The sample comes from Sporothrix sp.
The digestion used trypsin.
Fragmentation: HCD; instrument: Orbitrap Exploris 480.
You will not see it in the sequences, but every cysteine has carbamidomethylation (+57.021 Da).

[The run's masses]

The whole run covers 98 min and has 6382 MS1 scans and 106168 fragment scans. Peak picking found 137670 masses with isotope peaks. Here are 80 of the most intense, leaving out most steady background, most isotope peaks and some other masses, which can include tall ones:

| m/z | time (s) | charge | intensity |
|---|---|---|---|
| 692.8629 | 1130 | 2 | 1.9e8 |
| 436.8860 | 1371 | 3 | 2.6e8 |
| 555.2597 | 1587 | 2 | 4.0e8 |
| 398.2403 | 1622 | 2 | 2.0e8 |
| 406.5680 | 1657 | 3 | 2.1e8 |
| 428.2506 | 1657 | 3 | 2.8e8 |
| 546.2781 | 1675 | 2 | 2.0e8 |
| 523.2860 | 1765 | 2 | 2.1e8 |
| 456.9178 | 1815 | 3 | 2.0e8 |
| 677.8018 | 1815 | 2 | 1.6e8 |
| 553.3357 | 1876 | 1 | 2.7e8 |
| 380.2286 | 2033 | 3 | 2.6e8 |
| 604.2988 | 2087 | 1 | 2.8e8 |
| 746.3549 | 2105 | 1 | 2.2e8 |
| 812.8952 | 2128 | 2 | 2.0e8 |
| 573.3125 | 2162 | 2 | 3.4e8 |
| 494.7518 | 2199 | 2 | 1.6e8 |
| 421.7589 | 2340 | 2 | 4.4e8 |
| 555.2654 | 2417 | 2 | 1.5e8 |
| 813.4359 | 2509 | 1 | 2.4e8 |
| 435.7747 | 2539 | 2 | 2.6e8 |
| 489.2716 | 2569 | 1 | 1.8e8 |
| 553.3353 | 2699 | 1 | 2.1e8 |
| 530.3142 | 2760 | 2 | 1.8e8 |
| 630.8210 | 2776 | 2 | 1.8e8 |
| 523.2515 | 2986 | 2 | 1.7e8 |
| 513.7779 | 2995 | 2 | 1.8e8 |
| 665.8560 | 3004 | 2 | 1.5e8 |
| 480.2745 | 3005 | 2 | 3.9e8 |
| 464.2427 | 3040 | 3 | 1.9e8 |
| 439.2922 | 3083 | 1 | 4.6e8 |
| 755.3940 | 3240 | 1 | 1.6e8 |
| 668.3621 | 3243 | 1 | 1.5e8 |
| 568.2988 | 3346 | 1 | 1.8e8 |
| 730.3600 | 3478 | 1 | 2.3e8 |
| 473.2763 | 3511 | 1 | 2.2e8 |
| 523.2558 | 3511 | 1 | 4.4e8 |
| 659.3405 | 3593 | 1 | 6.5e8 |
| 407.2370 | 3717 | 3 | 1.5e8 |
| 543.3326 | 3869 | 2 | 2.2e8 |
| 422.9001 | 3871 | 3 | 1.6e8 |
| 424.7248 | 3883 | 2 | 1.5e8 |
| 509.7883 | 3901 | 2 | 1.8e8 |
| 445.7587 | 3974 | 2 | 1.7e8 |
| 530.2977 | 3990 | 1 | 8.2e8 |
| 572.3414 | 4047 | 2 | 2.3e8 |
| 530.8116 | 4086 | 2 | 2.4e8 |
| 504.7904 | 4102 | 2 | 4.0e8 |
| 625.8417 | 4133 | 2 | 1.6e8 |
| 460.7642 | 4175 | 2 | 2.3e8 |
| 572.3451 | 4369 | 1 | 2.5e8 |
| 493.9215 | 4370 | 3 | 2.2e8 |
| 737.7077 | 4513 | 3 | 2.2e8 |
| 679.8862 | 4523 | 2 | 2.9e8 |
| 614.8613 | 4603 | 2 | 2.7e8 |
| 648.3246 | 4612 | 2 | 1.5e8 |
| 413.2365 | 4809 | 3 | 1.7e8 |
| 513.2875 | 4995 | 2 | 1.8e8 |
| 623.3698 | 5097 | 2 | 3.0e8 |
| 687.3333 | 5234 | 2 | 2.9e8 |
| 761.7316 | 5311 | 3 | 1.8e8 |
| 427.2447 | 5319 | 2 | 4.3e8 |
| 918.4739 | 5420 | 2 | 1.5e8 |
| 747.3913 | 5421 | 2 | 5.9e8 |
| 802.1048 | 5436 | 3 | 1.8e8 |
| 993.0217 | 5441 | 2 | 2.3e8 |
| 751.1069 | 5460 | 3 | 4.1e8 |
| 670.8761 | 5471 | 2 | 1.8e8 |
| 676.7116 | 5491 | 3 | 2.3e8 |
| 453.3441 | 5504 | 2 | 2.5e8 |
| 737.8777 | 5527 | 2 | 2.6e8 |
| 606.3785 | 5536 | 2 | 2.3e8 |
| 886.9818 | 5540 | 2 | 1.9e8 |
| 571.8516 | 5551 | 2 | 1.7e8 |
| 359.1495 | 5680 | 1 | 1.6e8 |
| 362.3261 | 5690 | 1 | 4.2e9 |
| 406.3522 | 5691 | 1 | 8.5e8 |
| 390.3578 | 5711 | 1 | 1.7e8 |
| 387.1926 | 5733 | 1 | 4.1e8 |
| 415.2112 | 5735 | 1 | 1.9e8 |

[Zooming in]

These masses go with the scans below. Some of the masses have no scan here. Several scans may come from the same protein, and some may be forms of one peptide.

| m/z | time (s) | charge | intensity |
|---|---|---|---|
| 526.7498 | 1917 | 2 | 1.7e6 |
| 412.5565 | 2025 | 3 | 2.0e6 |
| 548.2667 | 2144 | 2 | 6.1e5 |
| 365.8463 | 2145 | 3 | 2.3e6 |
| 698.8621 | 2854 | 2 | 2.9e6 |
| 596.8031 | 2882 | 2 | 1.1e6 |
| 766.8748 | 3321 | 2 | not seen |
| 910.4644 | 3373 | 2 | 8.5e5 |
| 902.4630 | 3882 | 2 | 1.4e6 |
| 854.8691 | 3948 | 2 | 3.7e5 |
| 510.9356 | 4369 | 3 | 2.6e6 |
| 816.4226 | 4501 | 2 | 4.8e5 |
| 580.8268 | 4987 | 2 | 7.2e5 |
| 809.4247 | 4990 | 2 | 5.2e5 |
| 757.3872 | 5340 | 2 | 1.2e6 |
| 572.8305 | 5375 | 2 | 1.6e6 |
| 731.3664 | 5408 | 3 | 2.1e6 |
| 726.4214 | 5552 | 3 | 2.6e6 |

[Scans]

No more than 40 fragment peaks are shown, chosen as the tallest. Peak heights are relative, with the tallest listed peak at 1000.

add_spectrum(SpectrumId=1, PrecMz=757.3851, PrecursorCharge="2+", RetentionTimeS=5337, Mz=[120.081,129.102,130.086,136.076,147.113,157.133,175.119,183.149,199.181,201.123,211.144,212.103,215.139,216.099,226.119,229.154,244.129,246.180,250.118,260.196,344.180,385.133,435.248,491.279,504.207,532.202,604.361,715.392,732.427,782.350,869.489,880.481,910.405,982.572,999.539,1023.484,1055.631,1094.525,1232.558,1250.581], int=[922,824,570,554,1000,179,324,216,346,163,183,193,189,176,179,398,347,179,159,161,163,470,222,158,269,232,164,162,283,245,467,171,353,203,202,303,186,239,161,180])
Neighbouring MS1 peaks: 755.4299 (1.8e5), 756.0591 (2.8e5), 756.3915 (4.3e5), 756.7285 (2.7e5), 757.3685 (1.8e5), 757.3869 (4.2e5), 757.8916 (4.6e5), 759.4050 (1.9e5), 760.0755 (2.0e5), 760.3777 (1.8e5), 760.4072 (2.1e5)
Possible sequences: {"(pyro)-QTDGFLHQLASSVK": "confident, 99%"}
Protein: Transcriptional regulator (SNF2, A0ABP0BKN8, Sporothrix eucalyptigena)
Peak annotations: 147.113 is y1 | 120.081 is F immonium | 129.102 is y1-H2O | 130.086 is y1-NH3 | 385.133 is b4 | 869.489 is y8 | 229.154 is y2-NH3 | 910.405 is b8 | 1023.484 is b9 | 732.427 is y7 | 504.207 is a5 | 782.350 is b7 | 1094.525 is b10 | 532.202 is b5 | 435.248 is y8^2+ | 982.572 is y9 | 1250.581 is b12-H2O | 246.180 is y2 | 604.361 is y6 | 715.392 is y7-NH3 | 491.279 is y5

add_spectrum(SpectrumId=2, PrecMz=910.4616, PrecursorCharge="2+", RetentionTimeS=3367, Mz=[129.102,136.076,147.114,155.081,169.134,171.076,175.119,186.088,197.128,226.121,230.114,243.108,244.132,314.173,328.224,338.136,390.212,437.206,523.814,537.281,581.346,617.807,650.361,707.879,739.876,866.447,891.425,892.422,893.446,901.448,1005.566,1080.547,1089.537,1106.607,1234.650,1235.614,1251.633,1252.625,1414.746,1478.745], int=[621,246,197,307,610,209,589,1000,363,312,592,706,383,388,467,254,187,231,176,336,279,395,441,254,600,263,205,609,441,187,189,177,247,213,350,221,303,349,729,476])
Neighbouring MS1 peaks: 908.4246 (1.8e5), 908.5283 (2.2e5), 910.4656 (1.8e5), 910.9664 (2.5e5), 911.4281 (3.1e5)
Possible sequences: {"NAGVPM(ox)QTQQVIFSQR": "confident, 99%"}
Protein: Transcriptional regulator (SNF2, A0ABP0BKN8, Sporothrix eucalyptigena)
Peak annotations: 186.088 is b2 | 1414.746 is y12-CH4SO | 243.108 is b3 | 739.876 is y12^2+ | 175.119 is y1 | 1478.745 is y12 | 650.361 is y5 | 1234.650 is y10 | 537.281 is y4 | 707.879 is y12-CH4SO^2+ | 1106.607 is y9 | 1005.566 is y8 | 901.448 is p-H2O^2+ | 390.212 is y3

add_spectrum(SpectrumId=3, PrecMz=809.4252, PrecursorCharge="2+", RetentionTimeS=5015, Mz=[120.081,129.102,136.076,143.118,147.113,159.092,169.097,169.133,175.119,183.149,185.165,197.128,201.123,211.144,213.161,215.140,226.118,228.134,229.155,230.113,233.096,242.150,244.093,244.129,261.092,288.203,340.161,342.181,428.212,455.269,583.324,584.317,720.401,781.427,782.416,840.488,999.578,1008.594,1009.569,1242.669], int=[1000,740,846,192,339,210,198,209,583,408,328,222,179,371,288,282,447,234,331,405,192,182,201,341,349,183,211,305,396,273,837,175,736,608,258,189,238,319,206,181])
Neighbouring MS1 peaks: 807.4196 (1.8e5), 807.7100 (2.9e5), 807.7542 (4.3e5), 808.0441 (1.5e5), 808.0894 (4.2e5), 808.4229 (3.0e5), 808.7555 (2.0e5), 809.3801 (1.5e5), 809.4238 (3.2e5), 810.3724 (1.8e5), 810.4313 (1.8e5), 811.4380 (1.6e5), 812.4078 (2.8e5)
Possible sequences: {"MELNEEEQILVIR via the M+2 peak": "leaning, 75%"}
Protein: Transcriptional regulator (SNF2, A0ABP0BKN8, Sporothrix eucalyptigena), if the peptide is right
Peak annotations: 175.119 is y1 | 261.092 is b2 | 999.578 is y8 | 233.096 is a2 | 288.203 is y2 | 1242.669 is y10

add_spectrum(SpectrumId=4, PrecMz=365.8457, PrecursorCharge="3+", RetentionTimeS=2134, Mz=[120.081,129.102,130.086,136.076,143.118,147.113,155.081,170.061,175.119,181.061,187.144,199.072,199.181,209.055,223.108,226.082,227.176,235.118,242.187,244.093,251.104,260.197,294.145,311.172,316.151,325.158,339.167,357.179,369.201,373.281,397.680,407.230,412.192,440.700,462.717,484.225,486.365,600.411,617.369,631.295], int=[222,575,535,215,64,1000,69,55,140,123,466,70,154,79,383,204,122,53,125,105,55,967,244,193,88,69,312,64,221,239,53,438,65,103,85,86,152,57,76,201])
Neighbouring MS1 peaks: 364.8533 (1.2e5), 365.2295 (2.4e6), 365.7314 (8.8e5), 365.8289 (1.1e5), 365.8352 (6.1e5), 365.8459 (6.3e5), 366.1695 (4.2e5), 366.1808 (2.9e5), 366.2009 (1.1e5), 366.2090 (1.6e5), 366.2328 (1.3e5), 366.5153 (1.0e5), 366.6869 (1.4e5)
Possible sequences: {"TISYFDHGR": "confident, 99%"}
Protein: Transcriptional regulator (SNF2, A0ABP0BKN8, Sporothrix eucalyptigena)
Peak annotations: 187.144 is a2 | 120.081 is F immonium | 369.201 is y3 | 136.076 is Y immonium | 631.295 is y5 | 175.119 is y1 | 316.151 is y5^2+ | 484.225 is y4 | 397.680 is y6^2+

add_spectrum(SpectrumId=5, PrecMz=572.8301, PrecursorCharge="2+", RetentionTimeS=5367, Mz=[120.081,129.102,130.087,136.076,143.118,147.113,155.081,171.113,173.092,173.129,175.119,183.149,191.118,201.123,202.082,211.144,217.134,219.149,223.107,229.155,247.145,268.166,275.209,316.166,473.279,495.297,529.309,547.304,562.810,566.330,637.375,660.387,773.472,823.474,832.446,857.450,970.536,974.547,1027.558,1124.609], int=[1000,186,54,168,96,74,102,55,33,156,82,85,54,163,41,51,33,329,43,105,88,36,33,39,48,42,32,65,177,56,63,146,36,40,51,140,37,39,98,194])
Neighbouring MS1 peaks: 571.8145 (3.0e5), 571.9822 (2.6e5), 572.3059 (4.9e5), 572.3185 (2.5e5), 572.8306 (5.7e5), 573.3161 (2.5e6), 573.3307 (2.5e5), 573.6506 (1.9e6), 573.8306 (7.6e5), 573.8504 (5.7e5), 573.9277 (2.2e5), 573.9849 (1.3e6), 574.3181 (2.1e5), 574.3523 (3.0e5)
Possible sequences: {"GLSNIIMQLR": "confident, 99%"}
Protein: a variant or close relative of Transcriptional regulator (SNF2, A0ABP0BKN8, Sporothrix eucalyptigena)
Peak annotations: 660.387 is y5 | 857.450 is b8 | 143.118 is a2 | 175.119 is y1 | 547.304 is y4 | 171.113 is b2 | 974.547 is y8 | 970.536 is b9 | 773.472 is y6

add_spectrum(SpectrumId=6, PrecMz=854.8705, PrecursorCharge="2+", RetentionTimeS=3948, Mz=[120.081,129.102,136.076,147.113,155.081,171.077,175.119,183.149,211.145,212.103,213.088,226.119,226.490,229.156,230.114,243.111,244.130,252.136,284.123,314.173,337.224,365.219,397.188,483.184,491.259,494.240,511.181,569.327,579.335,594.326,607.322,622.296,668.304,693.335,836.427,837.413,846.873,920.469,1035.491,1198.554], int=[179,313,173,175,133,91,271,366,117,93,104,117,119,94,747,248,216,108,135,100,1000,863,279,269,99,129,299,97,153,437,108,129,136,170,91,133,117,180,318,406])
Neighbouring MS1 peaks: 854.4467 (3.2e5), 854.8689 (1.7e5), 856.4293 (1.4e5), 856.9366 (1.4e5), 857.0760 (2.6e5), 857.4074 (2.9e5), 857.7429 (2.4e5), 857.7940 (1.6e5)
Possible sequences: {"(pyro)-QMMHYDNLAMTTNR": "confident, 99%"}
Protein: Transcriptional regulator (SNF2, A0ABP0BKN8, Sporothrix eucalyptigena)
Peak annotations: 1198.554 is y10 | 1035.491 is y9 | 511.181 is b4 | 175.119 is y1 | 483.184 is a4 | 920.469 is y8 | 136.076 is Y immonium | 693.335 is y6 | 668.304 is y11^2+ | 622.296 is y5 | 491.259 is y4

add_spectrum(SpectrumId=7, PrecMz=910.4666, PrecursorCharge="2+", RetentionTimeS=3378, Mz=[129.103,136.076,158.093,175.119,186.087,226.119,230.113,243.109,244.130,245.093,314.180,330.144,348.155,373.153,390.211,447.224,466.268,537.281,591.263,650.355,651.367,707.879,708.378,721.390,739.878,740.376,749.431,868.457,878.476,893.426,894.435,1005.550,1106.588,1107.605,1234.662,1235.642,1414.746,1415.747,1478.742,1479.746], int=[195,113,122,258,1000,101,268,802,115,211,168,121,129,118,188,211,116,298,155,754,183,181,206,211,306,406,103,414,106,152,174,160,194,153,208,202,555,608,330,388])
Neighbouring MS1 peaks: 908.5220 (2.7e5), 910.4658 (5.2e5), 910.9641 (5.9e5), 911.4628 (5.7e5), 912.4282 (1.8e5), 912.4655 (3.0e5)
The same precursor as scan 2 and at about the same time. The peaks in common include scan 2's y1, y3, y4, y8, y9, y10, y12 and y12^2+.
Possible sequences: {"NAGVPM(ox)QTQQVIFSQR": "fairly confident, 90%"}
Protein: Transcriptional regulator (SNF2, A0ABP0BKN8, Sporothrix eucalyptigena)
Peak annotations: 186.087 is b2 | 243.109 is b3 | 1415.747 is y12-CH4SO iso1 | 1414.746 is y12-CH4SO | 740.376 is y12^2+ iso1 | 1479.746 is y12 iso1 | 1478.742 is y12 | 739.878 is y12^2+ | 537.281 is y4 | 230.113 is internal QT | 175.119 is y1 | 245.093 is internal PM(ox) | 1234.662 is y10 | 708.378 is y12-CH4SO^2+ iso1 | 1106.588 is y9 | 390.211 is y3 | 707.879 is y12-CH4SO^2+ | 1005.550 is y8 | 158.093 is a2 | 373.153 is internal PM(ox)Q | 749.431 is y6

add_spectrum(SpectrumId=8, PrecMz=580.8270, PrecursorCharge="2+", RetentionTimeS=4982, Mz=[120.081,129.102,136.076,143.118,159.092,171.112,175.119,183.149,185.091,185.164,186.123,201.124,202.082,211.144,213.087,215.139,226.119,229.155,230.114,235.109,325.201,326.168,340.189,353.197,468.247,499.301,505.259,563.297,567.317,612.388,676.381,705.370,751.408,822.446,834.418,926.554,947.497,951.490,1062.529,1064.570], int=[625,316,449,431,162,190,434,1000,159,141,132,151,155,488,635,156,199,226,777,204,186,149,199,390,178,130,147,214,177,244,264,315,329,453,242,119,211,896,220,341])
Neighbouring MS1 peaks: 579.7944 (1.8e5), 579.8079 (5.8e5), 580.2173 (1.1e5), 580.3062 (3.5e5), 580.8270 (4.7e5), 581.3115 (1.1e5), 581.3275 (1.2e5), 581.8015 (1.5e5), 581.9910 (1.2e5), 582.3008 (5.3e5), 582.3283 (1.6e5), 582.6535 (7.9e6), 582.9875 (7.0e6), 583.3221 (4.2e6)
Compared with scan 5, this peptide measures about 15.99 Da heavier. Recurring here: scan 5's b2 and y1. Moved by the same mass: that scan's y4 to 563.297, y5 to 676.381.
Possible sequences: {"GLSNIIM(ox)QLR": "fairly confident, 90%"}
Protein: a variant or close relative of Transcriptional regulator (SNF2, A0ABP0BKN8, Sporothrix eucalyptigena)
Peak annotations: 175.119 is y1 | 143.118 is a2 | 676.381 is y5 | 563.297 is y4 | 171.112 is b2 | 468.247 is b5-NH3 | 499.301 is y4-CH4SO

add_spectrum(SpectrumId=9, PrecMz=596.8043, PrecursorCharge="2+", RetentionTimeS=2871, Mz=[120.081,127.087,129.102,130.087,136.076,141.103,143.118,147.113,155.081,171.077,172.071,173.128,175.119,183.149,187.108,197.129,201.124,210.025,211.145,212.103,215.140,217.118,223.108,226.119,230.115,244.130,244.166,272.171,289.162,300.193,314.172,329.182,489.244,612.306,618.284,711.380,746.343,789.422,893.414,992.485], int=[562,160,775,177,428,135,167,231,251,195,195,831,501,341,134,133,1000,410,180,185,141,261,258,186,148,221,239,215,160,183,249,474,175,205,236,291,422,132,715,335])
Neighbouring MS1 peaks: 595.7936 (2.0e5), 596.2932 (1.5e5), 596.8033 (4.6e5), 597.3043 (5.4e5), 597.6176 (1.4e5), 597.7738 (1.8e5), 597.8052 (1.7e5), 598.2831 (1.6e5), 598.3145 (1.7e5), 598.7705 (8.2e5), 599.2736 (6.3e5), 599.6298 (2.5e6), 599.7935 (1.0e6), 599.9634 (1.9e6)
Possible sequences: {"SLVFQEAENR": "confident, 99%"}
Protein: Ornithine carbamoyltransferase, mitochondrial (ARG3, A0ABP0CL91, Sporothrix eucalyptigena)
Peak annotations: 201.124 is b2 | 173.128 is a2 | 893.414 is y7 | 120.081 is F immonium | 175.119 is y1 | 746.343 is y6 | 992.485 is y8 | 618.284 is y5 | 300.193 is b3 | 489.244 is y4 | 289.162 is y2

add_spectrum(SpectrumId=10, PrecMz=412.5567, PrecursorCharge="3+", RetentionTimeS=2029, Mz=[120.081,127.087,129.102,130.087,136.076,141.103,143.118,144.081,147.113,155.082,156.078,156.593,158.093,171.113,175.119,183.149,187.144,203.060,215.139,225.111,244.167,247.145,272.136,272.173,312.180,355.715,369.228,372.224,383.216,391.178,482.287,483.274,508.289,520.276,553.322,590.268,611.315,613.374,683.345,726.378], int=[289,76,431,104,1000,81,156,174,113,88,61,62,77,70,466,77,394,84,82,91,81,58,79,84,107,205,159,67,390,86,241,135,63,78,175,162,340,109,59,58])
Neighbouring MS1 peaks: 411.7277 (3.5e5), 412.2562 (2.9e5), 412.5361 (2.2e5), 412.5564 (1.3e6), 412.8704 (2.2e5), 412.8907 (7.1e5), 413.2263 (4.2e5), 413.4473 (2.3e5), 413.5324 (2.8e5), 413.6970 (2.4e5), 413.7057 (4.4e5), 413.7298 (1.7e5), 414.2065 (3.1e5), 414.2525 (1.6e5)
Possible sequences: {"KIDYYAVAHR": "confident, 99%"}
Protein: Transcriptional regulator (SNF2, A0ABP0BKN8, Sporothrix eucalyptigena)
Peak annotations: 136.076 is Y immonium | 175.119 is y1 | 383.216 is y3 | 482.287 is y4 | 553.322 is y5 | 312.180 is y2 | 520.276 is b4 | 158.093 is y1-NH3 | 156.593 is y2^2+ | 683.345 is b5

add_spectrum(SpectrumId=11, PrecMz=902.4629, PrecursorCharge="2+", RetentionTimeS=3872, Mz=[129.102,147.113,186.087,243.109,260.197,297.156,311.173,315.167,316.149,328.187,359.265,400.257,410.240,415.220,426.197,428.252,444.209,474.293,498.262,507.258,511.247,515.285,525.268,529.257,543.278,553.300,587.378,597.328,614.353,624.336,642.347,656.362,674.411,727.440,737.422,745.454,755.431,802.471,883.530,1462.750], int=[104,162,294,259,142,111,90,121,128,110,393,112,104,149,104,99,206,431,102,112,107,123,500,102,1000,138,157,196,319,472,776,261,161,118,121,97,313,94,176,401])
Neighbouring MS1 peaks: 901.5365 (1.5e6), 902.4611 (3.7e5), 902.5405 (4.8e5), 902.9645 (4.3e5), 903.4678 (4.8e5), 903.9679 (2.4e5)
Against scan 2, this peptide measures about 16.00 Da lighter. The peaks in common include that scan's b2 and b3. Moved by the same mass: that scan's y12 to 1462.750.
Possible sequences: {"NAGVPMQTQQVIFSQR": "tentative, 60%"}
Protein: Transcriptional regulator (SNF2, A0ABP0BKN8, Sporothrix eucalyptigena), if the peptide is right
Peak annotations: 1462.750 is y12 | 186.087 is b2 | 243.109 is b3

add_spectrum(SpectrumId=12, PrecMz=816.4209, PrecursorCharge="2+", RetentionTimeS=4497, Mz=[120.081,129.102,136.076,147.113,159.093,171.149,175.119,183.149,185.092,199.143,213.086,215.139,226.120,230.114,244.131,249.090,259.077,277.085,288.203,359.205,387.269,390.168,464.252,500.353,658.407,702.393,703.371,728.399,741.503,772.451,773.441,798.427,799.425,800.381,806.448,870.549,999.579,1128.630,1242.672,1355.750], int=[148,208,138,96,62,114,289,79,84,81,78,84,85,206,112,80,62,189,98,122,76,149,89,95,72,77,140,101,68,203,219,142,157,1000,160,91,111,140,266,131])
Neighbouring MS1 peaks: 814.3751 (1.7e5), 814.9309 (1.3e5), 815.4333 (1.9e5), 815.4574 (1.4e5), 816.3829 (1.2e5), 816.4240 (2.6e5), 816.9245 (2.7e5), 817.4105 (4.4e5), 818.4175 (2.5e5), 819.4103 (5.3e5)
Possible sequences: {"M(ox)ELNEEEQILVIR": "confident, 99%"}
Protein: Transcriptional regulator (SNF2, A0ABP0BKN8, Sporothrix eucalyptigena)
Peak annotations: 175.119 is y1 | 1242.672 is y10 | 277.085 is b2 | 390.168 is b3 | 1128.630 is y9 | 1355.750 is y11 | 999.579 is y8 | 288.203 is y2 | 500.353 is y4 | 870.549 is y7 | 249.090 is a2 | 213.086 is b2-CH4SO | 387.269 is y3 | 741.503 is y6 | 259.077 is b2-H2O

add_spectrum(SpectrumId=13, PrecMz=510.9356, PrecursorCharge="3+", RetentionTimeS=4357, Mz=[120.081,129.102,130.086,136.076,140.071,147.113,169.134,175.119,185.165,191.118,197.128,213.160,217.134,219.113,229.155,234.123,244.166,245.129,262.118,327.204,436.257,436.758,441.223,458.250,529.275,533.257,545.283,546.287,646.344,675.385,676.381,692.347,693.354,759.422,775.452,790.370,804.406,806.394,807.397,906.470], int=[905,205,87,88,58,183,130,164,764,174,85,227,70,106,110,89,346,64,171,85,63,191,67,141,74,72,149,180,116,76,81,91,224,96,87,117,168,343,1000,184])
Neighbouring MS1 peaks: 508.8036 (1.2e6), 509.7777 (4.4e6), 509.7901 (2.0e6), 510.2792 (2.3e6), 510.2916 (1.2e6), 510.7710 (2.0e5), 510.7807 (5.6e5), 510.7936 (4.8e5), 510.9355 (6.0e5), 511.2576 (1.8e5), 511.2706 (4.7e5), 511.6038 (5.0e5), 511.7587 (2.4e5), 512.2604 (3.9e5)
Possible sequences: {"QTDGFLHQLASSVK": "tentative, 60%"}
Protein: Transcriptional regulator (SNF2, A0ABP0BKN8, Sporothrix eucalyptigena), if the peptide is right
Peak annotations: 120.081 is F immonium | 693.354 is y13-NH3^2+ | 129.102 is y1-H2O | 147.113 is y1 | 229.155 is y2-NH3 | 130.086 is y1-NH3
Looks chimeric with: LVNFSPWR (2+, m/z 509.78): 175.119 is y1 | 213.160 is b2 | 327.204 is b3 | 458.250 is y3 | 545.283 is y4 | 692.347 is y5 | 806.394 is y6

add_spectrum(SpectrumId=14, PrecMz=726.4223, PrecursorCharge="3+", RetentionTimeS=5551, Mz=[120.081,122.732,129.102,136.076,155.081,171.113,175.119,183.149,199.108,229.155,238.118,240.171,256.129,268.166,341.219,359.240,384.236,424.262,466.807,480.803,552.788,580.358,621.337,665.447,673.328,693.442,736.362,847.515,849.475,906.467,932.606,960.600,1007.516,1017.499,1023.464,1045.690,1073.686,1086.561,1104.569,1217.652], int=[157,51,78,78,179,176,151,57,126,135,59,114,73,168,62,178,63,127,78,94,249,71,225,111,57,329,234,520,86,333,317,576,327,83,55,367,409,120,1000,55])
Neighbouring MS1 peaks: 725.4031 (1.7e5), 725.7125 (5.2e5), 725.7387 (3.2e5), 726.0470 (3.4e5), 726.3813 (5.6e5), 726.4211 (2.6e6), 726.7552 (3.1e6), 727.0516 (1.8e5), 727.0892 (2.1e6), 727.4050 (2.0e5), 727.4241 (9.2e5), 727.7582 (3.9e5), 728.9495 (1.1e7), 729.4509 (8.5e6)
Possible sequences: {"INRPVIPGILPTGIDFDALR": "confident, 99%"}
Protein: Transcriptional regulator (SNF2, A0ABP0BKN8, Sporothrix eucalyptigena)
Peak annotations: 1104.569 is y10 | 960.600 is b9 | 847.515 is b8 | 1073.686 is b10 | 1045.690 is a10 | 906.467 is y8 | 693.442 is b6 | 1007.516 is y9 | 932.606 is a9 | 552.788 is y10^2+ | 736.362 is y6 | 621.337 is y5 | 155.081 is internal PG | 359.240 is y3 | 171.113 is internal GI | 268.166 is internal IPG | 120.081 is F immonium | 175.119 is y1 | 424.262 is b8^2+ | 199.108 is internal PT | 1086.561 is y10-H2O | 665.447 is a6 | 480.803 is b9^2+ | 256.129 is internal PTG | 580.358 is b5 | 384.236 is b3 | 238.118 is internal PTG-H2O | 1217.652 is y11

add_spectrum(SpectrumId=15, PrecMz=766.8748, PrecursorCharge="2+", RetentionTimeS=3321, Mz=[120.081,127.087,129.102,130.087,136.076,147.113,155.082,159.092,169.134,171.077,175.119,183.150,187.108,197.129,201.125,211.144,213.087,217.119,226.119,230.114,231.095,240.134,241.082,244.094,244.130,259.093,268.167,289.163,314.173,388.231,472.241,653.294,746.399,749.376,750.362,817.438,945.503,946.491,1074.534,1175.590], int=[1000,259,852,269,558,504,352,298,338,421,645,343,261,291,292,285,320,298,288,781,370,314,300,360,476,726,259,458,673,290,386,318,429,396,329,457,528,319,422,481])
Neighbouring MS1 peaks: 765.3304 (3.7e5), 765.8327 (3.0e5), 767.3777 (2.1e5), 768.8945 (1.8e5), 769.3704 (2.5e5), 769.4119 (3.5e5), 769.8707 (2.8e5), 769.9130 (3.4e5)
Possible sequences: {"EEVTEQANMLVGGR": "confident, 99%"}
Protein: a variant or close relative of Transcriptional regulator (SNF2, A0ABP0BKN8, Sporothrix eucalyptigena)
Peak annotations: 259.093 is b2 | 175.119 is y1 | 945.503 is y9 | 1175.590 is y11 | 289.163 is y3 | 817.438 is y8 | 746.399 is y7 | 1074.534 is y10 | 231.095 is a2 | 241.082 is b2-H2O | 388.231 is y4

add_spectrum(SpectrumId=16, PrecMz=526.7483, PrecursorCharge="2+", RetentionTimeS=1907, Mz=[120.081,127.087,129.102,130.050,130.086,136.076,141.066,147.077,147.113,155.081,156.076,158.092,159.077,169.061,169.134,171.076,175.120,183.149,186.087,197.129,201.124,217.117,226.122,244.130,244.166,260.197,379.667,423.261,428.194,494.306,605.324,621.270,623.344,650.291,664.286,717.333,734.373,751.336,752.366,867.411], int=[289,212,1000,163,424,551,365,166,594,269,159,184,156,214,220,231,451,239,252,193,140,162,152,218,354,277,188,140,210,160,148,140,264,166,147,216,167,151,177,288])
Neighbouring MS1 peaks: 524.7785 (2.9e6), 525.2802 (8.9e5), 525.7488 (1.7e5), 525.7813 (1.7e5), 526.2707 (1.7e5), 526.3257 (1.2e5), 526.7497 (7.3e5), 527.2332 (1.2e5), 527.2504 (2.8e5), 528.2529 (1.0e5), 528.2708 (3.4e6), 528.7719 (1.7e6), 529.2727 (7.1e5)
Possible sequences: {"ANDEEAYLK": "confident, 99%"}
Protein: Transcriptional regulator (SNF2, A0ABP0BKN8, Sporothrix eucalyptigena)
Peak annotations: 129.102 is y1-H2O | 147.113 is y1 | 136.076 is Y immonium | 130.086 is y1-NH3 | 867.411 is y7 | 260.197 is y2 | 623.344 is y5 | 186.087 is b2 | 169.061 is b2-NH3 | 158.092 is a2 | 734.373 is y6-H2O | 605.324 is y5-H2O | 423.261 is y3

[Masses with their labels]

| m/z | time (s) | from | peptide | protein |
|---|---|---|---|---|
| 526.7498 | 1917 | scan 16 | ANDEEAYLK | SNF2 |
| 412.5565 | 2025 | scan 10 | KIDYYAVAHR | SNF2 |
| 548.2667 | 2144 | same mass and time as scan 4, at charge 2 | TISYFDHGR | SNF2 |
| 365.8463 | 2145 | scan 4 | TISYFDHGR | SNF2 |
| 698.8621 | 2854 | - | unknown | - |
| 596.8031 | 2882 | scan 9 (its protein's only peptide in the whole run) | SLVFQEAENR | ARG3 (rests on one peptide) |
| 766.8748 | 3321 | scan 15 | EEVTEQANMLVGGR | a variant or close relative of SNF2 |
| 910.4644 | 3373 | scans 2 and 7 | NAGVPM(ox)QTQQVIFSQR | SNF2 |
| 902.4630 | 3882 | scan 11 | NAGVPMQTQQVIFSQR (uncertain) | SNF2, if the peptide is right |
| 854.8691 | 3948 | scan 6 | (pyro)-QMMHYDNLAMTTNR | SNF2 |
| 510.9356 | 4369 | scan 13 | QTDGFLHQLASSVK (uncertain) | SNF2, if the peptide is right |
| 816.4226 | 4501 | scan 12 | M(ox)ELNEEEQILVIR | SNF2 |
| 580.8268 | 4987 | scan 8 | GLSNIIM(ox)QLR | a variant or close relative of SNF2 |
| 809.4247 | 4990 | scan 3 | MELNEEEQILVIR via the M+2 peak (uncertain) | SNF2, if the peptide is right |
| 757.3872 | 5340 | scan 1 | (pyro)-QTDGFLHQLASSVK | SNF2 |
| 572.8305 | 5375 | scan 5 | GLSNIIMQLR | a variant or close relative of SNF2 |
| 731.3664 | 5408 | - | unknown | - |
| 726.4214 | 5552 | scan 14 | INRPVIPGILPTGIDFDALR | SNF2 |

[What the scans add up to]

- Scans 1, 2, 4, 5, 6, 7, 8, 10, 12, 14, 15 and 16: 10 peptides of Transcriptional regulator (SNF2, A0ABP0BKN8, Sporothrix eucalyptigena) or of its close relatives. Scans 3, 11 and 13 may belong here too.